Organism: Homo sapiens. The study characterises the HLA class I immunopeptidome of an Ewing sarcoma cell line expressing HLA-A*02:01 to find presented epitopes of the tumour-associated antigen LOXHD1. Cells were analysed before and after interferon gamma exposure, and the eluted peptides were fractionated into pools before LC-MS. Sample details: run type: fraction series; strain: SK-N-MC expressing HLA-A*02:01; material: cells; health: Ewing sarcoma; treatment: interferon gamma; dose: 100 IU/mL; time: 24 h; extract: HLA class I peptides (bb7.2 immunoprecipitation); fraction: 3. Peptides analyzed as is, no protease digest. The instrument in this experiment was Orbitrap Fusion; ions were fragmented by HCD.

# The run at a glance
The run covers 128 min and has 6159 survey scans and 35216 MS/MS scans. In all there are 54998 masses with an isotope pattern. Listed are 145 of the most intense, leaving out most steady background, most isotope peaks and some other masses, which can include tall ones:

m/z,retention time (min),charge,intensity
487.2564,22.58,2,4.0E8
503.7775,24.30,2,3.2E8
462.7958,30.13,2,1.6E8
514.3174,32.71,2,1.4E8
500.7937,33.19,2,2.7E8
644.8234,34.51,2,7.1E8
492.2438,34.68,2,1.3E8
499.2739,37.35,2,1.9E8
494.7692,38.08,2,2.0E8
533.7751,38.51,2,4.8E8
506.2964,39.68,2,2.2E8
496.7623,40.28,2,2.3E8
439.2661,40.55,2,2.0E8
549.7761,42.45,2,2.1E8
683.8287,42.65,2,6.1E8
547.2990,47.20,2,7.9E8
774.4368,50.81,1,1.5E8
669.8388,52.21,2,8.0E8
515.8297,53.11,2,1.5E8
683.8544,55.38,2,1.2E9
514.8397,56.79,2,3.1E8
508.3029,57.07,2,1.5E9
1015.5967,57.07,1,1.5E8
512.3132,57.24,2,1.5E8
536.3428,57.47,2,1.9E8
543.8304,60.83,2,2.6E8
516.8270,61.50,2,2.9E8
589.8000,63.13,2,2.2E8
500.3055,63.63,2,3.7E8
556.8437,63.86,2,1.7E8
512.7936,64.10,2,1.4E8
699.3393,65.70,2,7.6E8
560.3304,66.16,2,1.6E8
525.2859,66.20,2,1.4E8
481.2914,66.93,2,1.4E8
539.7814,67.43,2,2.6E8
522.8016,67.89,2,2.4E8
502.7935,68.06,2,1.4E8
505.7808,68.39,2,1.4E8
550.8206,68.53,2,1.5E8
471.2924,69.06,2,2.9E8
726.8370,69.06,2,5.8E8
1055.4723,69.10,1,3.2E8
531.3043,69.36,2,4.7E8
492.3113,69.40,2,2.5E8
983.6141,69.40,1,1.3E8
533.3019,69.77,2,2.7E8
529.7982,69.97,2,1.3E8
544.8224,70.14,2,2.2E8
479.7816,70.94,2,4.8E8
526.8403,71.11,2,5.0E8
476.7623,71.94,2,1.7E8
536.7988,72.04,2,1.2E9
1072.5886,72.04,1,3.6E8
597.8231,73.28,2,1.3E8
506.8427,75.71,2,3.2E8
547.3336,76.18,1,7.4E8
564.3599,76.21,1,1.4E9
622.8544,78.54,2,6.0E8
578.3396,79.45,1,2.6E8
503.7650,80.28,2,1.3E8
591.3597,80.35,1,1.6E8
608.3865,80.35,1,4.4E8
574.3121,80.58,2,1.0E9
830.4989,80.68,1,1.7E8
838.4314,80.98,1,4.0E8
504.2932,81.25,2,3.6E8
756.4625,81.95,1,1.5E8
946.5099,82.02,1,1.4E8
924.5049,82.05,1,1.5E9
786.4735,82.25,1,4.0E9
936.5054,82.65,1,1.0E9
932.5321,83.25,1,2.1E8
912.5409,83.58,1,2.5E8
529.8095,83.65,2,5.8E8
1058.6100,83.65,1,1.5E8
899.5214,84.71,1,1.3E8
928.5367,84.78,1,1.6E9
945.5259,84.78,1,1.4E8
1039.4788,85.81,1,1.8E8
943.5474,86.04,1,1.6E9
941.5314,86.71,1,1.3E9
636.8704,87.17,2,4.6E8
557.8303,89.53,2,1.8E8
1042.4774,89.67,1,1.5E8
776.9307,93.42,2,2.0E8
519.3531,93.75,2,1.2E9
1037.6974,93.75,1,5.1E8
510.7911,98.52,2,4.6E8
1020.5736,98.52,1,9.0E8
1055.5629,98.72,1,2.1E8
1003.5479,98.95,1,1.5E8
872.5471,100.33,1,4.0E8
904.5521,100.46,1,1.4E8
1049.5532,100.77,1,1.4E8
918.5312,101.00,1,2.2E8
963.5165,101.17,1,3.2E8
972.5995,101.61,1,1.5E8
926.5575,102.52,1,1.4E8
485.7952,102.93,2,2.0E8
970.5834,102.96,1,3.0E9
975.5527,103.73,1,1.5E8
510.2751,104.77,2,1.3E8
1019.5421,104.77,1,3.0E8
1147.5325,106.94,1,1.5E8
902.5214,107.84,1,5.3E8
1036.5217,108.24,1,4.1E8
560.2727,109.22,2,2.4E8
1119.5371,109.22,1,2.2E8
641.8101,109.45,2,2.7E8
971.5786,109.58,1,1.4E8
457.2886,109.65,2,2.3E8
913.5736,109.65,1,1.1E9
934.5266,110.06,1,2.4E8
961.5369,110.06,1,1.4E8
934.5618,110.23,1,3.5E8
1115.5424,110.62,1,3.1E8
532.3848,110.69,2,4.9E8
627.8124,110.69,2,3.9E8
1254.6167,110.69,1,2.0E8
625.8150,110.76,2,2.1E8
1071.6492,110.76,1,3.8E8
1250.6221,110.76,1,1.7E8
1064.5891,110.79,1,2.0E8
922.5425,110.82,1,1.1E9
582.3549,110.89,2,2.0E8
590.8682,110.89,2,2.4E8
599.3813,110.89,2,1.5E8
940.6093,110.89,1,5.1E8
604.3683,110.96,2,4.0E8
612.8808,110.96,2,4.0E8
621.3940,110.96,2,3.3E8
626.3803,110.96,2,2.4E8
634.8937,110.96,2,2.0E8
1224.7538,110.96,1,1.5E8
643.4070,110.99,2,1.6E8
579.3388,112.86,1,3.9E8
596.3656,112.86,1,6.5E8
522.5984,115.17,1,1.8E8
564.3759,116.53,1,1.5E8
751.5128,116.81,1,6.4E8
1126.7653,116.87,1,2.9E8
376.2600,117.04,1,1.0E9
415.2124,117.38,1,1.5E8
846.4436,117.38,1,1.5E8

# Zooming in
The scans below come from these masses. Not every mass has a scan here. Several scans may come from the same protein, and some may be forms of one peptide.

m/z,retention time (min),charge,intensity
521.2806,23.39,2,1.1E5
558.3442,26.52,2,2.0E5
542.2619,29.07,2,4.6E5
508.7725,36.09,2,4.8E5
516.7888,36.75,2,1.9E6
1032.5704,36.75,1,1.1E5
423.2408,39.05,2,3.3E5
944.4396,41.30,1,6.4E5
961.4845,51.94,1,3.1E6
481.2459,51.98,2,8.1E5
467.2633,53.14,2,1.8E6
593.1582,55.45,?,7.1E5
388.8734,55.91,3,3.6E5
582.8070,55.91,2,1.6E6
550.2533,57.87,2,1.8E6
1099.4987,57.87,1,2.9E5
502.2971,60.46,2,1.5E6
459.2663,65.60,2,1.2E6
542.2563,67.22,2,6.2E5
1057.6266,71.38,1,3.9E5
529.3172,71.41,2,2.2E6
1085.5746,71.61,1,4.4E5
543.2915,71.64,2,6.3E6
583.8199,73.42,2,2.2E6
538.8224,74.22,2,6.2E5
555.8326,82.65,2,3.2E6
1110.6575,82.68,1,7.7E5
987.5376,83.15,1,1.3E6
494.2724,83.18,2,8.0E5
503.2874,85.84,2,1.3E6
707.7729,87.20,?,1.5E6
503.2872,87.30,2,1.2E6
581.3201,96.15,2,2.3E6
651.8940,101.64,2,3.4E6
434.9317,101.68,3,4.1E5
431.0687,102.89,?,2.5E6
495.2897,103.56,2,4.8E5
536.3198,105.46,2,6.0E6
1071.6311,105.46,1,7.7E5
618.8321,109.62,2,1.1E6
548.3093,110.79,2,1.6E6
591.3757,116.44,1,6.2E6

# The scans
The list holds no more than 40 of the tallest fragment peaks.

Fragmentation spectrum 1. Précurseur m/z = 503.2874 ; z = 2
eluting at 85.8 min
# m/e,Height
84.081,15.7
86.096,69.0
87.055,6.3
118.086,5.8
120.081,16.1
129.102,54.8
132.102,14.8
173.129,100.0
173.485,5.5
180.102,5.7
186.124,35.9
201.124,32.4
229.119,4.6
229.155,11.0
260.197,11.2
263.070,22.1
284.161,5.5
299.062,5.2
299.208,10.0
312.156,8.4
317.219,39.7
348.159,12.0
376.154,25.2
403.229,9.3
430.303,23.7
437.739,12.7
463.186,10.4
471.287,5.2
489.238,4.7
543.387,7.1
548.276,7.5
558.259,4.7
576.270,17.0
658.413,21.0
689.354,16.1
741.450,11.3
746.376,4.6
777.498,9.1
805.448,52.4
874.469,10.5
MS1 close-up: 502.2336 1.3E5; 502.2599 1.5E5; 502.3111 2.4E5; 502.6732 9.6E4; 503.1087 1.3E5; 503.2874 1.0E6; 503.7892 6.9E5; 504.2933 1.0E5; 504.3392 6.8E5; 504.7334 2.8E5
Ions assigned: {"y1 +L": 132.102, "y2 +K": 260.197, "y3 +G": 317.219, "y4 +I": 430.303, "y5 +I": 543.387, "y6 +D": 658.413, "y7 +M[Oxidation]": 805.448, "y7^2": 403.229, "b2 +SL": 201.124, "b3 +M[Oxidation]": 348.159, "b4 +D": 463.186, "b5 +I": 576.270, "b6 +I": 689.354, "b7 +G": 746.376, "b8 +K": 874.469, "b8^2": 437.739, "y3-H2O": 299.208, "y7-CH4SO": 741.450, "b3-CH4SO": 284.161, "b5-H2O": 558.259, "a2": 173.129, "a5": 548.276, "p-CH4SO^2": 471.287, "GK internal": 186.124, "DI internal": 229.119, "M[Oxidation]D internal": 263.070, "LM[Oxidation]D internal": 376.154, "LM[Oxidation]DI internal": 489.238, "imm. K-NH3": 84.081, "imm. L/I": 86.096}
What it could be: {"SLM[Oxidation]DIIGKL": "high, 99%"}
From: Unconventional myosin-XVI (MYO16, Q9Y6X6)

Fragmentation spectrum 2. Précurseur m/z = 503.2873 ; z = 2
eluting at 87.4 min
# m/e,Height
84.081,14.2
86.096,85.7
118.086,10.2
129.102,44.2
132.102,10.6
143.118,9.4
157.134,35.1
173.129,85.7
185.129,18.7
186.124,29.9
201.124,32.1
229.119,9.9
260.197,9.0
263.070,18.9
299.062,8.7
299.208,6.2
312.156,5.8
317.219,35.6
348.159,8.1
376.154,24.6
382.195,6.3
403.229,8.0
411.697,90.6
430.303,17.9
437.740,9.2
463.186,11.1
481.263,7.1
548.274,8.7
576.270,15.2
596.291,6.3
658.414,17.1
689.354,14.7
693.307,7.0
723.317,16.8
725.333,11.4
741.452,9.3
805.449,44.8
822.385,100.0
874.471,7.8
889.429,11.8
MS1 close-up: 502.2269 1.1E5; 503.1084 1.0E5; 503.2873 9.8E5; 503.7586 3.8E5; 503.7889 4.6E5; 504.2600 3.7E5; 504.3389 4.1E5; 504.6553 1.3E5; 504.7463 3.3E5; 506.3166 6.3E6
The same precursor as scan 1, but 2 min later. Shared peaks include scan 1's b8^2, y1, y2, y3, y4, y6, y7 and y7^2.
Ions assigned: {"y1 +L": 132.102, "y2 +K": 260.197, "y3 +G": 317.219, "y4 +I": 430.303, "y6 +DI": 658.414, "y7 +M[Oxidation]": 805.449, "y7^2": 403.229, "b2 +SL": 201.124, "b3 +M[Oxidation]": 348.159, "b4 +D": 463.186, "b5 +I": 576.270, "b6 +I": 689.354, "b8 +GK": 874.471, "b8^2": 437.740, "y3-H2O": 299.208, "y7-CH4SO": 741.452, "a2": 173.129, "a5": 548.274, "GK internal": 186.124, "DI internal": 229.119, "M[Oxidation]D internal": 263.070, "LM[Oxidation]D internal": 376.154, "imm. K-NH3": 84.081, "imm. L/I": 86.096}
What it could be: {"SLM[Oxidation]DIIGKL": "high, 99%"}
From: Unconventional myosin-XVI (MYO16, Q9Y6X6)

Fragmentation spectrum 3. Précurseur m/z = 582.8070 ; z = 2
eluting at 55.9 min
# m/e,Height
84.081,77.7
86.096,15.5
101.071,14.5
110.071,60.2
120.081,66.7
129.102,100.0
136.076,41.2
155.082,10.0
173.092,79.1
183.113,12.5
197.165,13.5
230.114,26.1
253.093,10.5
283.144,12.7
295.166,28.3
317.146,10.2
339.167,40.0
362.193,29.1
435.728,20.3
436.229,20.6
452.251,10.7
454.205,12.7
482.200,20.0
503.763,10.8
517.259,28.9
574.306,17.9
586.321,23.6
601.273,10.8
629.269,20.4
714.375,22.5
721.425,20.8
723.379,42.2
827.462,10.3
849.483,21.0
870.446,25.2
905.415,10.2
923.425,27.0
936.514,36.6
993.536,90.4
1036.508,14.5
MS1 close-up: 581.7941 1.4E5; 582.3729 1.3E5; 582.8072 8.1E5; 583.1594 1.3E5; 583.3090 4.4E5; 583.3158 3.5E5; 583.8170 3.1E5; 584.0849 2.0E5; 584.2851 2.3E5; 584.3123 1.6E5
Ions assigned: {"y2 +YL": 295.166, "y8": 923.425, "y9 +L": 1036.508, "b6": 586.321, "b7 +H": 723.379, "b7^2": 362.193, "b8 +F": 870.446, "b8^2": 435.728, "b9^2 +Y": 517.259, "y8-H2O": 905.415, "ASA internal": 230.114, "imm. K-NH3": 84.081, "imm. L/I": 86.096, "imm. H": 110.071, "imm. F": 120.081, "imm. Y": 136.076, "b8^2 iso1": 436.229}
What it could be: {"KLASADHFYL": "high, 99%"}
From: Inverted formin-2 (INF2, Q27J81)

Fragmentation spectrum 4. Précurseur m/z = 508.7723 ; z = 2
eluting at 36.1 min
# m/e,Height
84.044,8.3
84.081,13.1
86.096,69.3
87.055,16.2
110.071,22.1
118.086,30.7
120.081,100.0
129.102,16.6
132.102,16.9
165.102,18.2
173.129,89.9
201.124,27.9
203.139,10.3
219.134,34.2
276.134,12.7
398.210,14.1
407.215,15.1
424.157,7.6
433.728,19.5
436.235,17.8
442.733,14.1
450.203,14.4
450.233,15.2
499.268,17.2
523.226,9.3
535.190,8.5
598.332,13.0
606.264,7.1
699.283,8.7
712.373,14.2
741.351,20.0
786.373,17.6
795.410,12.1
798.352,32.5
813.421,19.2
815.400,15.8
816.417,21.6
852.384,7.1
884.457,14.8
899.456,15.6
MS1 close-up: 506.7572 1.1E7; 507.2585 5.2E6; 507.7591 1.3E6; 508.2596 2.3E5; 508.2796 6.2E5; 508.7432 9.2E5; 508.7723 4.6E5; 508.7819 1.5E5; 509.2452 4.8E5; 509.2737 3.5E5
Ions assigned: {"y1 +V": 118.086, "y7": 816.417, "b2 +SL": 201.124, "b7": 786.373, "b8 +L": 899.456, "b8^2": 450.233, "a2": 173.129, "imm. K-NH3": 84.081, "imm. L/I": 86.096, "imm. N": 87.055}
What it could be: {"SLNNDKNLV": "fairly high, 90%"}
From: Breast cancer type 2 susceptibility protein (BRCA2, P51587)
Probable co-eluting peptide: RLQAENTAL, charge 2, m/z 508.28; its peaks: y1 132.102, y2 203.139, b5 598.332, b6 712.373, b7 813.421, b8 884.457

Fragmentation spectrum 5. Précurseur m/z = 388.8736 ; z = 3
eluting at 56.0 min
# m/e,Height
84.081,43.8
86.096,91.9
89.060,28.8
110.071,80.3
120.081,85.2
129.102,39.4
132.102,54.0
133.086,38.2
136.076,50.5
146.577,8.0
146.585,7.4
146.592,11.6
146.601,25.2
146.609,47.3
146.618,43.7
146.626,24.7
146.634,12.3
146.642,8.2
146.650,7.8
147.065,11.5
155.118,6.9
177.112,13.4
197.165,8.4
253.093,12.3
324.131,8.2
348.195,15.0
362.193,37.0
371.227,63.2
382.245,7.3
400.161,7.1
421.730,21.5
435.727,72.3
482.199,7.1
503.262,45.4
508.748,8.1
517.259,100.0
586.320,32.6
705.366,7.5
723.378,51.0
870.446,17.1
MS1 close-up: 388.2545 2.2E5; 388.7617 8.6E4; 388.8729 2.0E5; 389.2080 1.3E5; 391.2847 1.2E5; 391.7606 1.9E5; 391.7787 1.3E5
Same neutral mass as scan 3, at another charge and at about the same time. The peaks in common include that scan's b6, b7, b7^2, b8, b8^2 and b9^2.
Ions assigned: {"y1 +L": 132.102, "b6": 586.320, "b7 +H": 723.378, "b7^2": 362.193, "b8 +F": 870.446, "b8^2": 435.727, "b9^2 +Y": 517.259, "b4-H2O": 382.245, "b7-H2O": 705.366, "b9-NH3^2": 508.748, "DH internal": 253.093, "ADH internal": 324.131, "DHF internal": 400.161, "imm. K-NH3": 84.081, "imm. L/I": 86.096, "imm. H": 110.071, "imm. F": 120.081, "imm. Y": 136.076}
What it could be: {"KLASADHFYL": "fairly high, 90%"}
From: Inverted formin-2 (INF2, Q27J81)

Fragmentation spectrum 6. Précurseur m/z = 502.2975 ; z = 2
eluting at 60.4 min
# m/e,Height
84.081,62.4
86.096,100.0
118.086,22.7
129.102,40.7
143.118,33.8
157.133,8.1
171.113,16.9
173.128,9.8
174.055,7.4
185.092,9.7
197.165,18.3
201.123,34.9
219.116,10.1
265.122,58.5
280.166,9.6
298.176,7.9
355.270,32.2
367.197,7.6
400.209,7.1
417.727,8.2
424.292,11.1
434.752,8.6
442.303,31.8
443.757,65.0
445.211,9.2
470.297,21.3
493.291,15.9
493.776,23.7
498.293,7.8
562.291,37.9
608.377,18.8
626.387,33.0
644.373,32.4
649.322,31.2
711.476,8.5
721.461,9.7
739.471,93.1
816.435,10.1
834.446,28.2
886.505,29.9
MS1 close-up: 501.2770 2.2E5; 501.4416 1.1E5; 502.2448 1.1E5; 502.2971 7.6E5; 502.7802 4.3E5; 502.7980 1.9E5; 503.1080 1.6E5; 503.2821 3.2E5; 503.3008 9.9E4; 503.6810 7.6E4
Ions assigned: {"y1 +V": 118.086, "y2 +M[Oxidation]": 265.122, "y5 +PSI": 562.291, "y6 +S": 649.322, "b3 +KIL": 355.270, "b4 +S": 442.303, "b6 +PS": 626.387, "b7 +I": 739.471, "b8 +M[Oxidation]": 886.505, "b8^2": 443.757, "y2-CH4SO": 201.123, "y5-CH4SO": 498.293, "b4-H2O": 424.292, "b6-H2O": 608.377, "b7-H2O": 721.461, "b8-H2O^2": 434.752, "a7": 711.476, "p-CH4SO^2": 470.297, "p-H2O^2": 493.291, "SP internal": 185.092, "LSP-H2O internal": 280.166, "LSP internal": 298.176, "PSIM[Oxidation] internal": 445.211, "imm. K-NH3": 84.081, "imm. L/I": 86.096}
What it could be: {"KILSPSIM[Oxidation]V": "high, 99%"}
From: tRNA (34-2'-O)-methyltransferase regulator WDR6 (WDR6, Q9NNW5)

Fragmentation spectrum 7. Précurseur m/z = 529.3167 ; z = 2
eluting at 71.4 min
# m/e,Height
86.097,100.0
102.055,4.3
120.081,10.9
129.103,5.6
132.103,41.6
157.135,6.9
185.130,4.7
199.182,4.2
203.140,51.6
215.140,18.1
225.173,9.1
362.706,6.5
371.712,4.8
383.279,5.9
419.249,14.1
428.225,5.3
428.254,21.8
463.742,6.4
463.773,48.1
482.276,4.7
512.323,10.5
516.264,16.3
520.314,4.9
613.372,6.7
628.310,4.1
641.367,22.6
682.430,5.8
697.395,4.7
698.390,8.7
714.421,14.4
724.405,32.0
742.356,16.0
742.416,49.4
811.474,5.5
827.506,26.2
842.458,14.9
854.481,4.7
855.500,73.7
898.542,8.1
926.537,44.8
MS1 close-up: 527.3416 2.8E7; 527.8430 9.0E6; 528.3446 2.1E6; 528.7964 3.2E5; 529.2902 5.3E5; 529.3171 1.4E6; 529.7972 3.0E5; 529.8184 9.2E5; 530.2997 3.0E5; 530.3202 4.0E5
Ions assigned: {"y1 +L": 132.103, "y2 +A": 203.140, "b3 +RII": 383.279, "b4 +E": 512.323, "b5 +E": 641.367, "b6 +T": 742.416, "b6^2": 371.712, "b7 +L": 855.500, "b7^2": 428.254, "b8 +A": 926.537, "b8^2": 463.773, "y2-H2O": 185.130, "b6-H2O": 724.405, "b6-H2O^2": 362.706, "b7-H2O^2": 419.249, "a5": 613.372, "a6": 714.421, "a7": 827.506, "a8": 898.542, "p-H2O^2": 520.314, "TL internal": 215.140, "imm. L/I": 86.097, "imm. E": 102.055}
What it could be: {"RIIEETLAL": "high, 99%"}
From: Actin-related protein 2/3 complex subunit 2 (ARPC2, O15144)

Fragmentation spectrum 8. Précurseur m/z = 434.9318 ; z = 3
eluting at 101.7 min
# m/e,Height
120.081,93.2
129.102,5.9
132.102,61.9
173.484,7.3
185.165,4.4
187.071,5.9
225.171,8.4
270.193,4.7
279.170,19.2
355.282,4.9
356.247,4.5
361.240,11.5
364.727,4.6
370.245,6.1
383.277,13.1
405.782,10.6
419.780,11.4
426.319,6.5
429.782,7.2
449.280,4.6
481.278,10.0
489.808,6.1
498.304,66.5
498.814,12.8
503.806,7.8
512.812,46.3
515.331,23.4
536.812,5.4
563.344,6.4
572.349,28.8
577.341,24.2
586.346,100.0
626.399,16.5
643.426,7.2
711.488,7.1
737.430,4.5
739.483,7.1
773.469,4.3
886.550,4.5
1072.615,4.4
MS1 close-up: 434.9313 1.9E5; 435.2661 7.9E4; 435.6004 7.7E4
Ions assigned: {"y1 +L": 132.102, "y2 +F": 279.170, "b2 +RL": 270.193, "b3 +L": 383.277, "b4 +D": 498.304, "b5 +K": 626.399, "b6 +L": 739.483, "b6^2": 370.245, "b7^2 +V": 419.780, "b9^2 +GE": 512.812, "b10^2 +F": 586.346, "b4-NH3": 481.278, "b6-H2O^2": 361.240, "b9-H2O^2": 503.806, "b10-H2O^2": 577.341, "a3": 355.282, "a6": 711.488, "GE internal": 187.071, "imm. F": 120.081}
What it could be: {"RLLDKLVGEFL": "high, 99%"}
From: Lysine--tRNA ligase (KARS1, Q15046)

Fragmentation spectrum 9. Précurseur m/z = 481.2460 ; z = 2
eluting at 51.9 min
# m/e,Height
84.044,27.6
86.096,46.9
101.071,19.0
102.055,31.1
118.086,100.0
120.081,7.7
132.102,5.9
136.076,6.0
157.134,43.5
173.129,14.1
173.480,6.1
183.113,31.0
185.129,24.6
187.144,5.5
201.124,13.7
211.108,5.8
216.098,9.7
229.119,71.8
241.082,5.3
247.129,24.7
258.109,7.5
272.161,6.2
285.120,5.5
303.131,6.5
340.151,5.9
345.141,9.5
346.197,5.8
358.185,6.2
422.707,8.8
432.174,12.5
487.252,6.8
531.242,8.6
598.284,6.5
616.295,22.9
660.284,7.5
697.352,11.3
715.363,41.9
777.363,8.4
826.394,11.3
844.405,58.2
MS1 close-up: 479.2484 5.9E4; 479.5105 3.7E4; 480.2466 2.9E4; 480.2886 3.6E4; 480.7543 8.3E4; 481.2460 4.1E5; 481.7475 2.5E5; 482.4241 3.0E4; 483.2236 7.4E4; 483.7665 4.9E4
Ions assigned: {"y1 +V": 118.086, "y2 +E": 247.129, "y3 +V": 346.197, "y7": 777.363, "b2 +AL": 185.129, "b3 +S": 272.161, "b5 +SQ": 487.252, "b6 +E": 616.295, "b7 +V": 715.363, "b8 +E": 844.405, "y2-H2O": 229.119, "b6-H2O": 598.284, "b7-H2O": 697.352, "b8-H2O": 826.394, "a2": 157.134, "LS-CO internal": 173.129, "LS-H2O internal": 183.113, "LS internal": 201.124, "SQ internal": 216.098, "QE internal": 258.109, "SSQ-H2O internal": 285.120, "SSQ internal": 303.131, "SQE internal": 345.141, "SSQE internal": 432.174, "imm. E-H2O": 84.044, "imm. L/I": 86.096, "imm. Q": 101.071, "imm. E": 102.055}
What it could be: {"ALSSQEVEV": "high, 99%"}
From: Biliverdin reductase A (BLVRA, P53004)

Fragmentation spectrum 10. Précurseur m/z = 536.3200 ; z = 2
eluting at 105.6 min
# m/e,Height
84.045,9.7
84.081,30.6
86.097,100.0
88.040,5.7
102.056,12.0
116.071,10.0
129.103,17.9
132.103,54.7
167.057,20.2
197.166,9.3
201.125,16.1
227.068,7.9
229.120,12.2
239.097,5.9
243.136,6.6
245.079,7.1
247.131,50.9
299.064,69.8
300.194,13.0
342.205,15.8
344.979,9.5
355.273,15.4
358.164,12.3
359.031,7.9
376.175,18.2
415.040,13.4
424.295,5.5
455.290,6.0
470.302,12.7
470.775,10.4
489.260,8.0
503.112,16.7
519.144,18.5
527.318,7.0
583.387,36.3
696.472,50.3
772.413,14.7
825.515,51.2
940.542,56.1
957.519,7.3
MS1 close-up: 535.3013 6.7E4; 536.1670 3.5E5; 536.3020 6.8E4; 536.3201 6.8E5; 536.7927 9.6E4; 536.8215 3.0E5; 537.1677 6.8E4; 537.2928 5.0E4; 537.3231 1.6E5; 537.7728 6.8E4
Ions assigned: {"y1 +L": 132.103, "y2 +D": 247.131, "y3 +E": 376.175, "y4 +I": 489.260, "b3 +KLL": 355.273, "b4 +D": 470.302, "b5 +L": 583.387, "b6 +I": 696.472, "b7 +E": 825.515, "b8 +D": 940.542, "b8^2": 470.775, "y2-H2O": 229.120, "y3-H2O": 358.164, "p-H2O^2": 527.318, "ED-H2O internal": 227.068, "IE internal": 243.136, "ED internal": 245.079, "LLD internal": 342.205, "LLDL internal": 455.290, "imm. E-H2O": 84.045, "imm. K-NH3": 84.081, "imm. L/I": 86.097, "imm. D": 88.040, "imm. E": 102.056}
What it could be: {"KLLDLIEDL": "high, 99%"}
From: Kinesin-like protein KIF20B (KIF20B, Q96Q89)

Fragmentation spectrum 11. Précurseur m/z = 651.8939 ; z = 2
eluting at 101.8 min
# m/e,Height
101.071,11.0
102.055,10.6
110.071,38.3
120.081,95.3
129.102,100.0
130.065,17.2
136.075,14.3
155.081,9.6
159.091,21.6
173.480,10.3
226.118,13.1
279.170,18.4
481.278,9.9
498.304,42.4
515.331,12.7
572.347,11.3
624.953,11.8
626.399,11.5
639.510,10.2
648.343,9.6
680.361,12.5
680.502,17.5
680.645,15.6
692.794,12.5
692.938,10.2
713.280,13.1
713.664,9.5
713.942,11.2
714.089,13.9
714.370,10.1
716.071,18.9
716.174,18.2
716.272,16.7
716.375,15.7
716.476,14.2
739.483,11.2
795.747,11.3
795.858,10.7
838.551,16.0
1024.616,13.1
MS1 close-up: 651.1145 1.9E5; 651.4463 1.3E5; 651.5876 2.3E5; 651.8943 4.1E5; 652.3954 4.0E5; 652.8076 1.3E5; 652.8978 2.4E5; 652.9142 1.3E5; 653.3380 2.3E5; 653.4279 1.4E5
Same neutral mass as scan 8, in a different charge state and at about the same time. Shared peaks include that scan's b4, b5, b6 and y2.
Ions assigned: {"y2 +FL": 279.170, "b4": 498.304, "b5 +K": 626.399, "b6 +L": 739.483, "b7 +V": 838.551, "b9 +GE": 1024.616, "b4-NH3": 481.278, "imm. E": 102.055, "imm. F": 120.081}
What it could be: {"RLLDKLVGEFL": "high, 99%"}
From: Lysine--tRNA ligase (KARS1, Q15046)

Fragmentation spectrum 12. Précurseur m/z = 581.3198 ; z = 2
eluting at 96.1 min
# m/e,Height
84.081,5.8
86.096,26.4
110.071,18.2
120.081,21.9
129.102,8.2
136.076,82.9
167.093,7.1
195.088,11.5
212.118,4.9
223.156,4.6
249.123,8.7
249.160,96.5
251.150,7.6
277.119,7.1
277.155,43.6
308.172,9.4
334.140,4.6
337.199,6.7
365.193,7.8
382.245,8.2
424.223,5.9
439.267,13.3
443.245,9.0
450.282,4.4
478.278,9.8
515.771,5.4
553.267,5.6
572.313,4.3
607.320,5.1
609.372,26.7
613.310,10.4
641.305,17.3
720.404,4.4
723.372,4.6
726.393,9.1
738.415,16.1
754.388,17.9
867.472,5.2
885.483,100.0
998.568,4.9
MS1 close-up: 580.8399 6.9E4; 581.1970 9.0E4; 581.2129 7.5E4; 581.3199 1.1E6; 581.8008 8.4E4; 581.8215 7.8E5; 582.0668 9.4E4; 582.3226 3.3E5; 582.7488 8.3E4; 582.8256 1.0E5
Ions assigned: {"y3 +HLI": 382.245, "y4 +G": 439.267, "y6 +GL": 609.372, "y7 +E": 738.415, "y8 +F": 885.483, "y8^2": 443.245, "y9 +I": 998.568, "b2 +YI": 277.155, "b3 +F": 424.223, "b4 +E": 553.267, "b6 +GL": 723.372, "b9^2 +GHL": 515.771, "y7-H2O": 720.404, "y8-H2O": 867.472, "a2": 249.160, "p-H2O^2": 572.313, "GH-CO internal": 167.093, "GH internal": 195.088, "HL-CO internal": 223.156, "FE-CO internal": 249.123, "HL internal": 251.150, "FE internal": 277.119, "LGH internal": 308.172, "FEG internal": 334.140, "GLGH internal": 365.193, "imm. L/I": 86.096, "imm. H": 110.071, "imm. F": 120.081, "imm. Y": 136.076}
What it could be: {"YIFEGLGHLI": "high, 99%"}
From: Exocyst complex component 4 (EXOC4, Q96A65)

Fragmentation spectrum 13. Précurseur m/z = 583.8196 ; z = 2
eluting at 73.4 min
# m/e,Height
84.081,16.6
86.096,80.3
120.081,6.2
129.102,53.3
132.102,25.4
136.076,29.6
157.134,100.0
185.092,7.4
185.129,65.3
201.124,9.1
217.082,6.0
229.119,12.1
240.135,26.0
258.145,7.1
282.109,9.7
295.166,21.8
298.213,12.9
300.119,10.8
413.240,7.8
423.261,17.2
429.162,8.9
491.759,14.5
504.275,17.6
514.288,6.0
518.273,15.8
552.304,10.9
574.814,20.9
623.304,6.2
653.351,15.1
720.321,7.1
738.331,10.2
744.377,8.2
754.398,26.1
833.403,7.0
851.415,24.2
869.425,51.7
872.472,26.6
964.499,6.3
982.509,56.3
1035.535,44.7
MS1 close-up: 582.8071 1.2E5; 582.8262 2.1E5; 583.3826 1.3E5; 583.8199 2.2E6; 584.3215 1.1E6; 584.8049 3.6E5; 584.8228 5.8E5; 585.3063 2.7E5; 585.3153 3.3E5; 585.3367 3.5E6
Ions assigned: {"y1 +L": 132.102, "y2 +Y": 295.166, "y3 +K": 423.261, "y4 +E": 552.304, "y5 +T": 653.351, "y6 +T": 754.398, "y7 +D": 869.425, "y8 +L": 982.509, "y8^2": 491.759, "b2 +AL": 185.129, "b3 +L": 298.213, "b4 +D": 413.240, "b5 +T": 514.288, "b7 +TE": 744.377, "b8 +K": 872.472, "b9 +Y": 1035.535, "b9^2": 518.273, "y7-H2O": 851.415, "y8-H2O": 964.499, "a2": 157.134, "p-H2O^2": 574.814, "LD-CO internal": 201.124, "DT internal": 217.082, "LD internal": 229.119, "EK-H2O internal": 240.135, "EK internal": 258.145, "imm. K-NH3": 84.081, "imm. L/I": 86.096, "imm. Y": 136.076}
What it could be: {"ALLDTTEKYL": "high, 99%"}
From: Zinc finger protein 561 (ZNF561, Q8N587)

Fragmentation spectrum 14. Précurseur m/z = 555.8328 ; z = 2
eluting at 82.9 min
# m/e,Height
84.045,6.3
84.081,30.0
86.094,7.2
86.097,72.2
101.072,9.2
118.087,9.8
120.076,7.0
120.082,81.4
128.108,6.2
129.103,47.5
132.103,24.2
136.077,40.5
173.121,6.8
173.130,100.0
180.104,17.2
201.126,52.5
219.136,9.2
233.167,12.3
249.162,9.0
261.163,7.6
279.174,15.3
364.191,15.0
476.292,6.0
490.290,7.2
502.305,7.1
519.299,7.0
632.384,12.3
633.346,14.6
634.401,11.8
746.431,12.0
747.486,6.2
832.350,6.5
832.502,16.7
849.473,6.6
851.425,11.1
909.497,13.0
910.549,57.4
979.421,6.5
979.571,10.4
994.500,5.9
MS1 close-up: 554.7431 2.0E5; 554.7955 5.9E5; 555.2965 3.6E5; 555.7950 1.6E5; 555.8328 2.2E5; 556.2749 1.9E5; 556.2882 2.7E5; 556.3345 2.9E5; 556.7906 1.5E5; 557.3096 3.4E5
Ions assigned: {"y1 +L": 132.103, "y2 +F": 279.174, "y5 +KNI": 634.401, "y6 +I": 747.486, "y7 +Y": 910.549, "b2 +TV": 201.126, "b3 +Y": 364.191, "b7": 832.502, "b8 +F": 979.571, "b8^2": 490.290, "y2-H2O": 261.163, "a2": 173.130, "YIKN internal": 519.299, "imm. K-NH3": 84.081, "imm. L/I": 86.097, "imm. F": 120.082, "imm. Y": 136.077}
What it could be: {"TVYIKNIFL": "high, 99%"}
From: Exocyst complex component 4 (EXOC4, Q96A65)

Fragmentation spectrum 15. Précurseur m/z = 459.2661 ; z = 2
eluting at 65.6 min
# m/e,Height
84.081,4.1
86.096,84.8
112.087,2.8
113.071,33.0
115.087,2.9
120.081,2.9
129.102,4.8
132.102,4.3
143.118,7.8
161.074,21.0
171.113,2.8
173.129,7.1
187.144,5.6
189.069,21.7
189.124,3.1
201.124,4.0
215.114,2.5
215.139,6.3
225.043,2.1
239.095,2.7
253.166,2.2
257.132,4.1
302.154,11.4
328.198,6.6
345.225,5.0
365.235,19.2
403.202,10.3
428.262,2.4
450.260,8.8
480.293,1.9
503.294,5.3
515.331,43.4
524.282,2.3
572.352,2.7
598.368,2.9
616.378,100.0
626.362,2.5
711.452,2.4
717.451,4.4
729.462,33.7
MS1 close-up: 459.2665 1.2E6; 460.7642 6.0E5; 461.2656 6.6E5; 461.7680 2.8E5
Ions assigned: {"y1 +L": 132.102, "y2 +G": 189.124, "y3 +R": 345.225, "y5 +GI": 515.331, "y6 +T": 616.378, "y7 +I": 729.462, "y7^2": 365.235, "b2 +GM": 189.069, "b3 +I": 302.154, "b4 +T": 403.202, "y2-H2O": 171.113, "y3-NH3": 328.198, "y6-H2O": 598.368, "y7-H2O": 711.452, "a2": 161.074, "p-H2O^2": 450.260, "IT-CO internal": 187.144, "IT internal": 215.139, "TGIR internal": 428.262, "imm. L/I": 86.096, "imm. R-NH3": 112.087}
What it could be: {"GMITGIRGL": "high, 99%"}
From: Hippocampus abundant transcript 1 protein (MFSD14A, Q96MC6)

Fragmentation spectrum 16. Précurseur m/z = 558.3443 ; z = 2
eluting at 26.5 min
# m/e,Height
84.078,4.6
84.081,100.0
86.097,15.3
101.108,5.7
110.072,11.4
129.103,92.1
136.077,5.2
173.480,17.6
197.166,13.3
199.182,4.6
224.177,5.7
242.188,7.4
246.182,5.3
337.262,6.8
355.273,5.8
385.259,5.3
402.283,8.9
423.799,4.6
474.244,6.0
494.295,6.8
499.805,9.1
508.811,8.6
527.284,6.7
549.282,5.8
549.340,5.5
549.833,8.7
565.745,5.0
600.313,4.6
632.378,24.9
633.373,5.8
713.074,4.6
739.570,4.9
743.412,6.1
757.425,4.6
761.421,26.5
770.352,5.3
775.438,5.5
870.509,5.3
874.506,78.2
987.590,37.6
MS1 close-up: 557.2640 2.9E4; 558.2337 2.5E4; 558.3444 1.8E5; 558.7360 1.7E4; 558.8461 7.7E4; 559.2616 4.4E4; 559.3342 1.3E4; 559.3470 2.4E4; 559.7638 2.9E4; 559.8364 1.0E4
Ions assigned: {"y2 +KV": 246.182, "y3 +R": 402.283, "y5 +TE": 632.378, "y6 +E": 761.421, "y7 +L": 874.506, "y8 +L": 987.590, "y8^2": 494.295, "b2 +KL": 242.188, "b3 +L": 355.273, "b7": 870.509, "b8^2 +K": 499.805, "y3-NH3": 385.259, "y6-H2O": 743.412, "b2-H2O": 224.177, "b3-H2O": 337.262, "a1": 101.108, "p-H2O^2": 549.340, "p-NH3^2": 549.833, "imm. K-NH3": 84.081, "imm. L/I": 86.097}
What it could be: {"KLLETERKV": "high, 99%"}
From: Inverted formin-2 (INF2, Q27J81)

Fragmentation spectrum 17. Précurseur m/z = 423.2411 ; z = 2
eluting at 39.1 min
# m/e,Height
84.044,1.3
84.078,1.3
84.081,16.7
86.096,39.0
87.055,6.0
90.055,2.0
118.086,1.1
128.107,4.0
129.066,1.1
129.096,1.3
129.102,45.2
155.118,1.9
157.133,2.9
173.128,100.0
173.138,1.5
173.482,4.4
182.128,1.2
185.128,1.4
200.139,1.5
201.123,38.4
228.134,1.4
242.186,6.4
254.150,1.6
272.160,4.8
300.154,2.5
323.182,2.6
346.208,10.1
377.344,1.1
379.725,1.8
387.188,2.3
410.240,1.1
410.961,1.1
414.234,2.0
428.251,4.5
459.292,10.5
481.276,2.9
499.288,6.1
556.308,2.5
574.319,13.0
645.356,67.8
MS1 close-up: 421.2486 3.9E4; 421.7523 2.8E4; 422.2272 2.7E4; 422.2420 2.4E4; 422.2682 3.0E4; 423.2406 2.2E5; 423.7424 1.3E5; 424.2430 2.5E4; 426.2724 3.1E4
Ions assigned: {"y1 +A": 90.055, "y4 +KAG": 346.208, "y5 +I": 459.292, "y6 +D": 574.319, "y7 +A": 645.356, "y7^2": 323.182, "y8^2 +L": 379.725, "b2 +SL": 201.123, "b3 +A": 272.160, "b4 +D": 387.188, "y2-H2O": 129.066, "y6-H2O": 556.308, "b3-H2O": 254.150, "a2": 173.128, "p-H2O^2": 414.234, "LA-CO internal": 157.133, "LA internal": 185.128, "KA internal": 200.139, "IK internal": 242.186, "LAD internal": 300.154, "ADIK internal": 428.251, "imm. K-NH3": 84.081, "imm. L/I": 86.096}
What it could be: {"SLADIKAGA": "fairly high, 95%"}
From: U6 snRNA (guanine-N(2))-methyltransferase THUMPD2 (THUMPD2, Q9BTF0)

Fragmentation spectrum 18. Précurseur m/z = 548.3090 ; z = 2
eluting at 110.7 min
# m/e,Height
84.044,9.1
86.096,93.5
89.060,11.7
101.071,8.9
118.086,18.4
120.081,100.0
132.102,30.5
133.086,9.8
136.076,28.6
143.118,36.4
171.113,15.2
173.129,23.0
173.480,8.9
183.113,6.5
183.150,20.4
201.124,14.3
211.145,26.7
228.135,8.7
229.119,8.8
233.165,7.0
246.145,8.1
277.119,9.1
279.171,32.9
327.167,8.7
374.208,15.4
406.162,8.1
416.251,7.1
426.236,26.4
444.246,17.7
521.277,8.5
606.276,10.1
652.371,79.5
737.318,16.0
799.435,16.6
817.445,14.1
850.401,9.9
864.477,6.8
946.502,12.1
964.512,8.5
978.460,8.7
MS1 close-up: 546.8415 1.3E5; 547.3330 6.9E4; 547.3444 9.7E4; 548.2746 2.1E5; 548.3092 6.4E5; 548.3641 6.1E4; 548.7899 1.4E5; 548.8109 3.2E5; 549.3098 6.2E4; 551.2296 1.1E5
Ions assigned: {"y1 +I": 132.102, "y2 +F": 279.171, "y5 +PLY": 652.371, "b2 +GL": 171.113, "b5 +SSV": 444.246, "b8 +PLY": 817.445, "b9 +F": 964.512, "b4-H2O": 327.167, "b5-H2O": 426.236, "b8-H2O": 799.435, "b9-H2O": 946.502, "a2": 143.118, "a5": 416.251, "PL-CO internal": 183.150, "PL internal": 211.145, "PLY internal": 374.208, "PLYF internal": 521.277, "imm. L/I": 86.096, "imm. F": 120.081, "imm. Y": 136.076}
What it could be: {"GLSSVPLYFI": "fairly high, 90%"}
From: Integrator complex subunit 9 (INTS9, Q9NV88)
Probable co-eluting peptide: SLFEEMLQV, charge 2, m/z 548.27; its peaks: y1 118.086, b2 201.124, y2 246.145, b5 606.276, b6 737.318, b7 850.401, b8 978.460

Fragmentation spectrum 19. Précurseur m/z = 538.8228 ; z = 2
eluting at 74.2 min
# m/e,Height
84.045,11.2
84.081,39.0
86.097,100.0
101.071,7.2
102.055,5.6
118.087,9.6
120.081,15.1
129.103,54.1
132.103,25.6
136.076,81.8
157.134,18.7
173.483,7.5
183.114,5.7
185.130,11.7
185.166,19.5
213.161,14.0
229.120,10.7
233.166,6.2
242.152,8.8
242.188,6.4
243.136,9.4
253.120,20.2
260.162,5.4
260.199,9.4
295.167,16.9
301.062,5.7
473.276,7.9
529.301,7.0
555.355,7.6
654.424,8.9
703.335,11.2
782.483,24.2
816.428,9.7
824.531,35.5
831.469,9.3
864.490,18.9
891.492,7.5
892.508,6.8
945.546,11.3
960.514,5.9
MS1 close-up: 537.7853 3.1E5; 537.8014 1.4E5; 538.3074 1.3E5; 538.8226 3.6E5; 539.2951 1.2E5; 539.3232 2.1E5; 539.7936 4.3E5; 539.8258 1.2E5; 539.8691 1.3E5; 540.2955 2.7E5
Ions assigned: {"y1 +L": 132.103, "y2 +Y": 295.167, "y7": 864.490, "b2 +VL": 213.161, "b5 +DKV": 555.355, "b6 +V": 654.424, "b7 +Q": 782.483, "b8 +Y": 945.546, "b8^2": 473.276, "a2": 185.166, "LD internal": 229.120, "imm. Q-NH3": 84.045, "imm. K-NH3": 84.081, "imm. L/I": 86.097, "imm. Q": 101.071, "imm. Y": 136.076}
What it could be: {"VLDKVVQYL": "high, 99%"}
From: Small G protein signaling modulator 2 (SGSM2, O43147)

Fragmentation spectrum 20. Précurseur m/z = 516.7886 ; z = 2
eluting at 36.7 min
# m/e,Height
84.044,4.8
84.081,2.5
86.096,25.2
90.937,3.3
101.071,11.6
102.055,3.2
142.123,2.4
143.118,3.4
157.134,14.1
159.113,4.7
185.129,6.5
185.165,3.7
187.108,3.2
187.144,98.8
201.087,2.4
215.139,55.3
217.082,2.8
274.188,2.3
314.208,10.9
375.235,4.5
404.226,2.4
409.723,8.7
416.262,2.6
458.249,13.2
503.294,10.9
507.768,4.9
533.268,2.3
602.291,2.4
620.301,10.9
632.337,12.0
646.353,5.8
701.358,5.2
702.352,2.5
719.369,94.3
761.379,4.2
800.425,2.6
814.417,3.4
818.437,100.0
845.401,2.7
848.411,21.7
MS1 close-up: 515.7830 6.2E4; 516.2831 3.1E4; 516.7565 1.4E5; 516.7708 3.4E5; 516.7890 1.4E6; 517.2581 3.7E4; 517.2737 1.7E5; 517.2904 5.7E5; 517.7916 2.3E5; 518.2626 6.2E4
Ions assigned: {"y2 +RV": 274.188, "y3 +T": 375.235, "y4 +Q": 503.294, "y5 +E": 632.337, "y6 +S": 719.369, "y7 +V": 818.437, "y7^2": 409.723, "b2 +TL": 215.139, "b3 +V": 314.208, "b8^2": 458.249, "y6-H2O": 701.358, "y7-H2O": 800.425, "a2": 187.144, "VS-CO internal": 159.113, "VS internal": 187.108, "SE internal": 217.082, "imm. E-H2O": 84.044, "imm. L/I": 86.096, "imm. Q": 101.071, "imm. E": 102.055}
What it could be: {"TLVSEQTRV": "high, 99%"}
From: Large ribosomal subunit protein uL15 (RPL27A, P46776)

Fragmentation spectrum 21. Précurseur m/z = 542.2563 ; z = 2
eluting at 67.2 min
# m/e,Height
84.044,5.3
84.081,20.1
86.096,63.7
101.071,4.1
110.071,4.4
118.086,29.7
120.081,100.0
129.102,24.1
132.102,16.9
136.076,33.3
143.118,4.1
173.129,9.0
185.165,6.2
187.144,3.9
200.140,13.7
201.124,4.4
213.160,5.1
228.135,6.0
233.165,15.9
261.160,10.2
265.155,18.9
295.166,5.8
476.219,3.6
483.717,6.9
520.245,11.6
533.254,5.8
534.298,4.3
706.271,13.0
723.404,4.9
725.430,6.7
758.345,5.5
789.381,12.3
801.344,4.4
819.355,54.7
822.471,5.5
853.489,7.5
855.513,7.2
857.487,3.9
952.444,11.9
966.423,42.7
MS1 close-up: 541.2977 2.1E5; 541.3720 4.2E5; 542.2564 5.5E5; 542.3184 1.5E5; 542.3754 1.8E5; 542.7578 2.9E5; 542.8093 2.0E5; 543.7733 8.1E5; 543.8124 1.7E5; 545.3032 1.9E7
Ions assigned: {"y1 +V": 118.086, "y2 +F": 265.155, "b4": 476.219, "b6 +DD": 706.271, "b7 +L": 819.355, "b8 +F": 966.423, "b8^2": 483.717, "b7-H2O": 801.344, "p-H2O^2": 533.254, "LF-CO internal": 233.165, "LF internal": 261.160, "imm. K-NH3": 84.081, "imm. L/I": 86.096, "imm. F": 120.081}
What it could be: {"KMTDDDLFV": "high, 99%"}
From: Histone-lysine N-methyltransferase, H3 lysine-79 specific (DOT1L, Q8TEK3)

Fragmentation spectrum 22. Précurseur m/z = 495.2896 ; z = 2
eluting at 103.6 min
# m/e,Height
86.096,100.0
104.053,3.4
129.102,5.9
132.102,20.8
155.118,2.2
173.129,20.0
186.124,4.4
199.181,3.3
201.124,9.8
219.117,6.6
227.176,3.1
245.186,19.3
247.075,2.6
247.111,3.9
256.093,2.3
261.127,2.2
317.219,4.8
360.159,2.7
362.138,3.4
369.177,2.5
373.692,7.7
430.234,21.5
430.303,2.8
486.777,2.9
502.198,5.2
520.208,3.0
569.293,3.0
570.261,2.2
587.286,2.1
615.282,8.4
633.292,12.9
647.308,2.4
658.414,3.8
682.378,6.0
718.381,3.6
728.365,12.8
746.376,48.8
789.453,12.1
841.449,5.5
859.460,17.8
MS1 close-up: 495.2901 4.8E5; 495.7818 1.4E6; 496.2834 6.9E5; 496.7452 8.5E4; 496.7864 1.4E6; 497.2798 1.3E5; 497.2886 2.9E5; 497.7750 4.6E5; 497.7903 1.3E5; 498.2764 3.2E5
Against scan 2, this peptide measures about 16.00 Da lighter. Shared peaks include scan 2's b2, y1, y3, y4 and y6. Moved by the same mass: scan 2's y7 to 789.453.
Ions assigned: {"y1 +L": 132.102, "y3 +GK": 317.219, "y4 +I": 430.303, "y6 +DI": 658.414, "y7 +M": 789.453, "b2 +SL": 201.124, "b8-NH3": 841.449, "a2": 173.129, "p-NH3^2": 486.777, "GK internal": 186.124, "II-CO internal": 199.181, "II internal": 227.176, "MD internal": 247.075, "LMD internal": 360.159, "imm. L/I": 86.096, "imm. M": 104.053}
What it could be: {"SLMDIIGKL": "fairly high, 95%"}
From: Unconventional myosin-XVI (MYO16, Q9Y6X6)

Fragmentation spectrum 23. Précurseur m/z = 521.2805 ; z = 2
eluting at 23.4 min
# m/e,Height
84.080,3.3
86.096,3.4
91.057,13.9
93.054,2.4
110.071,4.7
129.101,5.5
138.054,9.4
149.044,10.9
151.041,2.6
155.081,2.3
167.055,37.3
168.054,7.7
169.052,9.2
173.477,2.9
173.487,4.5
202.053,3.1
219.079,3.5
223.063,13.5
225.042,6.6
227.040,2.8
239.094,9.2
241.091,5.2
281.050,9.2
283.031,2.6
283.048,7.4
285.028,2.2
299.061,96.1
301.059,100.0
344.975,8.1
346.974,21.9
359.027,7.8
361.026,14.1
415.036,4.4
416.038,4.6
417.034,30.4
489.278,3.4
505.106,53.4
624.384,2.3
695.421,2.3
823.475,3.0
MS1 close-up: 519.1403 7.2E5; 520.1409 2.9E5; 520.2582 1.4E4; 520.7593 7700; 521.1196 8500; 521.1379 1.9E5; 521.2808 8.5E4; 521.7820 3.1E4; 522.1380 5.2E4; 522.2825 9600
Ions assigned: {"y6": 624.384, "y7 +A": 695.421, "y8 +Q": 823.475, "b2 +AM[Oxidation]": 219.079, "b2-CH4SO": 155.081, "p-CH4SO^2": 489.278, "imm. K-NH3": 84.080, "imm. L/I": 86.096, "imm. H": 110.071}
What it could be: {"AM[Oxidation]QAGKVHLA": "fairly high, 90%"}
From: Ankyrin repeat domain-containing protein 63 (ANKRD63, C9JTQ0)

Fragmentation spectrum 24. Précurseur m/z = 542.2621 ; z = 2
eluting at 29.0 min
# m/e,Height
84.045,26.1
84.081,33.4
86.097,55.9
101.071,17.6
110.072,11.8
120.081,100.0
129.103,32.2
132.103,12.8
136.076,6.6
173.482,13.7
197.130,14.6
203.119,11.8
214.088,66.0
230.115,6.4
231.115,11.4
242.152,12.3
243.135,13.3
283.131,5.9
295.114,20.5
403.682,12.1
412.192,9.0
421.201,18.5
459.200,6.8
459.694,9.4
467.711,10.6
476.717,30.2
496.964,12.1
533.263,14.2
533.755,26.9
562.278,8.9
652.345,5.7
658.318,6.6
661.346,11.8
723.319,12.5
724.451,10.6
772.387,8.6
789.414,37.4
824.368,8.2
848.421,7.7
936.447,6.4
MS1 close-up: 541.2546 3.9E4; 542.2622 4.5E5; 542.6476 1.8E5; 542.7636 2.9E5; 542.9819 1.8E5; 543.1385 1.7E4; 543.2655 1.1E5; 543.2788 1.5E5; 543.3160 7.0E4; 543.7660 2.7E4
Ions assigned: {"y1 +I": 132.103, "y7": 789.414, "y8 +M[Oxidation]": 936.447, "b2 +FM[Oxidation]": 295.114, "b6": 723.319, "b7 +T": 824.368, "b8^2 +Q": 476.717, "y2-H2O": 242.152, "y2-NH3": 243.135, "y7-NH3": 772.387, "b2-CH4SO": 231.115, "b7-H2O^2": 403.682, "b8-H2O^2": 467.711, "p-H2O^2": 533.263, "p-NH3^2": 533.755, "TQ internal": 230.115, "imm. E-H2O": 84.045, "imm. K-NH3": 84.081, "imm. L/I": 86.097, "imm. Q": 101.071, "imm. F": 120.081}
What it could be: {"FM[Oxidation]KEGNTQI": "high, 99%"}
From: Breast cancer type 2 susceptibility protein (BRCA2, P51587)

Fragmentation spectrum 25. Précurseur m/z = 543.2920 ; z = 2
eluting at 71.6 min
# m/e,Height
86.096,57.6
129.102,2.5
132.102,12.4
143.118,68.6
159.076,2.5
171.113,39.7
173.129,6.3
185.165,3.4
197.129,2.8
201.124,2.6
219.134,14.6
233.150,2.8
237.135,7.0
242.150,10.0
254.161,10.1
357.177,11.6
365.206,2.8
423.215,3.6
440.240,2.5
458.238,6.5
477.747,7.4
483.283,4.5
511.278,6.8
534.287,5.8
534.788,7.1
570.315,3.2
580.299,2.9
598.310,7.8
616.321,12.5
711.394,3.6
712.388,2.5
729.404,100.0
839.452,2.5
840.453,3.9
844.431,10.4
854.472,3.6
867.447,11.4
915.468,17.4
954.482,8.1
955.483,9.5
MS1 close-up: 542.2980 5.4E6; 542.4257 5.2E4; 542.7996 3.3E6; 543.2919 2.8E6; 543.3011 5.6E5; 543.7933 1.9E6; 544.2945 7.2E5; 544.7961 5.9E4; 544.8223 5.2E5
Ions assigned: {"y1 +I": 132.102, "y2 +S": 219.134, "y6": 729.404, "y6^2": 365.206, "y7 +D": 844.431, "y8 +A": 915.468, "y8^2": 458.238, "b2 +GL": 171.113, "b3 +A": 242.150, "b4 +D": 357.177, "b8": 867.447, "b9 +S": 954.482, "b9^2": 477.747, "y2-H2O": 201.124, "y6-H2O": 711.394, "a2": 143.118, "a8": 839.452, "p-H2O^2": 534.287, "AS internal": 159.076, "PR internal": 254.161, "PRW internal": 440.240, "PRWA internal": 511.278, "PRWAS internal": 598.310, "imm. L/I": 86.096, "p-H2O^2 iso1": 534.788, "b9 iso1": 955.483}
What it could be: {"GLADPRWASI": "high, 99%"}
From: Arf-GAP with coiled-coil, ANK repeat and PH domain-containing protein 2 (ACAP2, Q15057)

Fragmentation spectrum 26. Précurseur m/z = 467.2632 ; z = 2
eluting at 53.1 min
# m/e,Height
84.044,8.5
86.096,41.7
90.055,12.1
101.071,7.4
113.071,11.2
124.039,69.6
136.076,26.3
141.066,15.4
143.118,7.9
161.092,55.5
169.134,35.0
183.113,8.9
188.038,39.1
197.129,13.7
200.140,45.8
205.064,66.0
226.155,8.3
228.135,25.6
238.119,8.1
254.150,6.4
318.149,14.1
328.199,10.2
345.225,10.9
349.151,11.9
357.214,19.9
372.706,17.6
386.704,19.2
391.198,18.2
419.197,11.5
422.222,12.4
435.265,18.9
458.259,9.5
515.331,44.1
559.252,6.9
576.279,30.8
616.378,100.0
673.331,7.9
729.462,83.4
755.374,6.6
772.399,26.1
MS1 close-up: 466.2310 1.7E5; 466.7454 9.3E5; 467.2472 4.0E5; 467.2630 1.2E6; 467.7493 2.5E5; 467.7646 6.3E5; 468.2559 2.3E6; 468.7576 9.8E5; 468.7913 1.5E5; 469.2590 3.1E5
Against scan 15, the neutral mass is about 15.99 Da heavier. Shared peaks include that scan's y3, y5, y6 and y7. Moved by the same mass: that scan's b2 to 205.064, b3 to 318.149, b4 to 419.197.
Ions assigned: {"y3 +RGL": 345.225, "y5 +GI": 515.331, "y6 +T": 616.378, "y7 +I": 729.462, "b2 +GM[Oxidation]": 205.064, "b3 +I": 318.149, "b4 +T": 419.197, "y3-NH3": 328.199, "b2-CH4SO": 141.066, "b3-CH4SO": 254.150, "p-CH4SO^2": 435.265, "p-H2O^2": 458.259, "imm. L/I": 86.096}
What it could be: {"GM[Oxidation]ITGIRGL": "high, 99%"}
From: Hippocampus abundant transcript 1 protein (MFSD14A, Q96MC6)
Probable co-eluting peptide: NLYGQPVAA, charge 2, m/z 466.75; its peaks: y1 90.055, y2 161.092, b2 228.135, y4 357.214, b3 391.198, b5 576.279, b6 673.331, b7 772.399

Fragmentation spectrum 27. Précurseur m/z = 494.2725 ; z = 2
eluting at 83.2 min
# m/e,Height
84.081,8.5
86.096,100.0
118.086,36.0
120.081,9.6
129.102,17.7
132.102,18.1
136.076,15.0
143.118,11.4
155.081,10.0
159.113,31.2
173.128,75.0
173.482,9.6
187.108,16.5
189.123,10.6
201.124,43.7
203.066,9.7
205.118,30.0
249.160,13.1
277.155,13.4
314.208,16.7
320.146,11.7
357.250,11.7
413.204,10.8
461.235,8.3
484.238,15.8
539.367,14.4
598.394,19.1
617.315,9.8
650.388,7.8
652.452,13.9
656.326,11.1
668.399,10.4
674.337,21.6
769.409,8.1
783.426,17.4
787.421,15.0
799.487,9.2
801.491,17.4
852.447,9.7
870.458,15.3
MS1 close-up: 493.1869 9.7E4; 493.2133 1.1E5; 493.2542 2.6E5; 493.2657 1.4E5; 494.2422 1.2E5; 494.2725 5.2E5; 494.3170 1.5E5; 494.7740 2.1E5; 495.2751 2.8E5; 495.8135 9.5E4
Ions assigned: {"y1 +V": 118.086, "y2 +S": 205.118, "y3 +D": 320.146, "y6 +PSI": 617.315, "y7 +G": 674.337, "y8 +L": 787.421, "b2 +SL": 201.124, "b3 +L": 314.208, "b7": 668.399, "b8 +D": 783.426, "b9 +S": 870.458, "y2-H2O": 187.108, "y7-H2O": 656.326, "y8-H2O": 769.409, "b7-H2O": 650.388, "b9-H2O": 852.447, "a2": 173.128, "GP internal": 155.081, "DS internal": 203.066, "PSID internal": 413.204, "imm. L/I": 86.096}
What it could be: {"SLLGPSIDSV": "high, 99%"}
From: DNA-directed RNA polymerase III subunit RPC5 (POLR3E, Q9NVU0)

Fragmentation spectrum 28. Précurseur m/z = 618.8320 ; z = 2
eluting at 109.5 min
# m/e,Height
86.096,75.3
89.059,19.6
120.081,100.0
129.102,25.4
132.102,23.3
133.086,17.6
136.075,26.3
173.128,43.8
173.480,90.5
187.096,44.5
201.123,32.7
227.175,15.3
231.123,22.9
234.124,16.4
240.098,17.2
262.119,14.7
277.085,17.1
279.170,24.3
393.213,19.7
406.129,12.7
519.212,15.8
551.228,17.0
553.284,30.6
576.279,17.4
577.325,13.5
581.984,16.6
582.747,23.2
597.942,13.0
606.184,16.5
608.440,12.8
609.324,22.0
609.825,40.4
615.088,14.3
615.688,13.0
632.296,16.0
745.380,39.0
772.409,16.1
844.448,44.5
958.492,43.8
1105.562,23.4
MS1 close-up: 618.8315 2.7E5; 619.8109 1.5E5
Ions assigned: {"y1 +I": 132.102, "y2 +F": 279.170, "y3 +N": 393.213, "b2 +LL": 227.175, "b5 +M[Oxidation]EE": 632.296, "b6 +L": 745.380, "b7 +V": 844.448, "b8 +N": 958.492, "b9 +F": 1105.562, "p-H2O^2": 609.825, "NF-CO internal": 234.124, "NF internal": 262.119, "M[Oxidation]E internal": 277.085, "M[Oxidation]EE internal": 406.129, "LM[Oxidation]EE internal": 519.212, "imm. L/I": 86.096, "imm. F": 120.081}
What it could be: {"LLM[Oxidation]EELVNFI": "high, 99%"}
From: Integrator complex subunit 9 (INTS9, Q9NV88)

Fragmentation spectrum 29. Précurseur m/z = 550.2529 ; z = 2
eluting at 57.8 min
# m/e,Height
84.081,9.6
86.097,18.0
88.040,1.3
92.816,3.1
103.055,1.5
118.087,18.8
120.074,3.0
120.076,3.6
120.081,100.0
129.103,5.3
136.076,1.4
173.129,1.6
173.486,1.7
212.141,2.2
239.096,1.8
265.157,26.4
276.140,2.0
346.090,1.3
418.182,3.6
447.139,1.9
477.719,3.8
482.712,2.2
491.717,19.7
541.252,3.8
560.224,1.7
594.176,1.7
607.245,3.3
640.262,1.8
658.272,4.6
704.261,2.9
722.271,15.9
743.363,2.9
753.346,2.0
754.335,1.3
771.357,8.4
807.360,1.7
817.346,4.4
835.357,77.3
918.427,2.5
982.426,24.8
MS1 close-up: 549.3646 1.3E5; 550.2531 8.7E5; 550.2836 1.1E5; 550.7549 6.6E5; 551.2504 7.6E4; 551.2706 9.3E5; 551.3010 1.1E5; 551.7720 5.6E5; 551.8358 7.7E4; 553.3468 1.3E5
Relative to scan 21, the neutral mass is about 15.99 Da heavier. The peaks in common include scan 21's y1 and y2. Moved by the same mass, divided by the ion's charge: scan 21's b6 to 722.271, b7 to 835.357, b8 to 982.426, b8^2 to 491.717.
Ions assigned: {"y1 +V": 118.087, "y2 +F": 265.157, "b2 +KM[Oxidation]": 276.140, "b5 +TDD": 607.245, "b6 +D": 722.271, "b7 +L": 835.357, "b7^2": 418.182, "b8 +F": 982.426, "b8^2": 491.717, "b2-CH4SO": 212.141, "b6-CH4SO": 658.272, "b6-H2O": 704.261, "b7-CH4SO": 771.357, "b7-H2O": 817.346, "b8-CH4SO": 918.427, "b8-H2O^2": 482.712, "a7": 807.360, "p-H2O^2": 541.252, "DDD internal": 346.090, "TDDD internal": 447.139, "imm. K-NH3": 84.081, "imm. L/I": 86.097, "imm. D": 88.040, "imm. F": 120.081}
What it could be: {"KM[Oxidation]TDDDLFV": "high, 99%"}
From: Histone-lysine N-methyltransferase, H3 lysine-79 specific (DOT1L, Q8TEK3)

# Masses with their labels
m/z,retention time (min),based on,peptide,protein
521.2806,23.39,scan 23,AM[Oxidation]QAGKVHLA,ANKRD63
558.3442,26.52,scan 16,KLLETERKV,INF2
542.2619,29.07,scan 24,FM[Oxidation]KEGNTQI,BRCA2
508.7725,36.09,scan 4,SLNNDKNLV,BRCA2
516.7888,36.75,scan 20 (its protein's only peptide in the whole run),TLVSEQTRV,RPL27A (rests on one peptide)
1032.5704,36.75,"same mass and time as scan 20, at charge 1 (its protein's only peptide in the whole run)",TLVSEQTRV,RPL27A (rests on one peptide)
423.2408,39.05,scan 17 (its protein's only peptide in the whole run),SLADIKAGA,THUMPD2 (rests on one peptide)
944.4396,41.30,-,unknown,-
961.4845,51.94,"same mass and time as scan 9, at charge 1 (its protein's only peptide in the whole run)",ALSSQEVEV,BLVRA (rests on one peptide)
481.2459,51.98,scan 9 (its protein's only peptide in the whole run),ALSSQEVEV,BLVRA (rests on one peptide)
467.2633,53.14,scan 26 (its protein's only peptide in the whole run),GM[Oxidation]ITGIRGL,MFSD14A (rests on one peptide)
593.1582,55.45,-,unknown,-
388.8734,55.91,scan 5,KLASADHFYL,INF2
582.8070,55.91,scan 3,KLASADHFYL,INF2
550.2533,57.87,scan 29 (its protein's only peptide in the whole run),KM[Oxidation]TDDDLFV,DOT1L (rests on one peptide)
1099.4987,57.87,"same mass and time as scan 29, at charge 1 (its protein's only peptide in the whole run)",KM[Oxidation]TDDDLFV,DOT1L (rests on one peptide)
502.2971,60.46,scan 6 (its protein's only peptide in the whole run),KILSPSIM[Oxidation]V,WDR6 (rests on one peptide)
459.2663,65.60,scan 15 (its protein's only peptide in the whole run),GMITGIRGL,MFSD14A (rests on one peptide)
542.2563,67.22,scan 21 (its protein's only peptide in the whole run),KMTDDDLFV,DOT1L (rests on one peptide)
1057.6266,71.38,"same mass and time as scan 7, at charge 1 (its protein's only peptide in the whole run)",RIIEETLAL,ARPC2 (rests on one peptide)
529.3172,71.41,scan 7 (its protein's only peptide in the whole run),RIIEETLAL,ARPC2 (rests on one peptide)
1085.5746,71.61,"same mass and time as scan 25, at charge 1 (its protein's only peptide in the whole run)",GLADPRWASI,ACAP2 (rests on one peptide)
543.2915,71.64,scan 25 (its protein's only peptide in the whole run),GLADPRWASI,ACAP2 (rests on one peptide)
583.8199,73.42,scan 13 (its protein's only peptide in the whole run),ALLDTTEKYL,ZNF561 (rests on one peptide)
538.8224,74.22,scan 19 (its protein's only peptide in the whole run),VLDKVVQYL,SGSM2 (rests on one peptide)
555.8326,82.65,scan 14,TVYIKNIFL,EXOC4
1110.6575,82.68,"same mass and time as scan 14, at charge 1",TVYIKNIFL,EXOC4
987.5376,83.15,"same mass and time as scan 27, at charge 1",SLLGPSIDSV,POLR3E
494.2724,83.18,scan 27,SLLGPSIDSV,POLR3E
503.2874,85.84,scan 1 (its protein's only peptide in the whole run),SLM[Oxidation]DIIGKL,MYO16 (rests on one peptide)
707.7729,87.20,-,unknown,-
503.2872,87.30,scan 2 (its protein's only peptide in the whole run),SLM[Oxidation]DIIGKL,MYO16 (rests on one peptide)
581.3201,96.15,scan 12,YIFEGLGHLI,EXOC4
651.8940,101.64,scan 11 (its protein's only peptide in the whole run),RLLDKLVGEFL,KARS1 (rests on one peptide)
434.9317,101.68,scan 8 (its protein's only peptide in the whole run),RLLDKLVGEFL,KARS1 (rests on one peptide)
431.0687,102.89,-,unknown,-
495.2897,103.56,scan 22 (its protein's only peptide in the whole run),SLMDIIGKL,MYO16 (rests on one peptide)
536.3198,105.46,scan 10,KLLDLIEDL,KIF20B
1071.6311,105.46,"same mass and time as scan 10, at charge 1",KLLDLIEDL,KIF20B
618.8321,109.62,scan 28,LLM[Oxidation]EELVNFI,INTS9
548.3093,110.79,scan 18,GLSSVPLYFI,INTS9
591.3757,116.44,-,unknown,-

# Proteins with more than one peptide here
- Scans 3, 5 and 16: 2 peptides of Inverted formin-2 (INF2, Q27J81). These scans cover residues 697-706 and 846-854 of its 1249 residues.
- Scans 4 and 24: 2 peptides of Breast cancer type 2 susceptibility protein (BRCA2, P51587). These scans cover residues 1372-1380 and 1597-1605 of its 3418 residues.
- Scans 12 and 14: 2 peptides of Exocyst complex component 4 (EXOC4, Q96A65). These scans cover residues 529-537 and 839-848 of its 974 residues.
- Scans 18 and 28: 2 peptides of Integrator complex subunit 9 (INTS9, Q9NV88). These scans cover residues 135-144 and 320-329 of its 658 residues.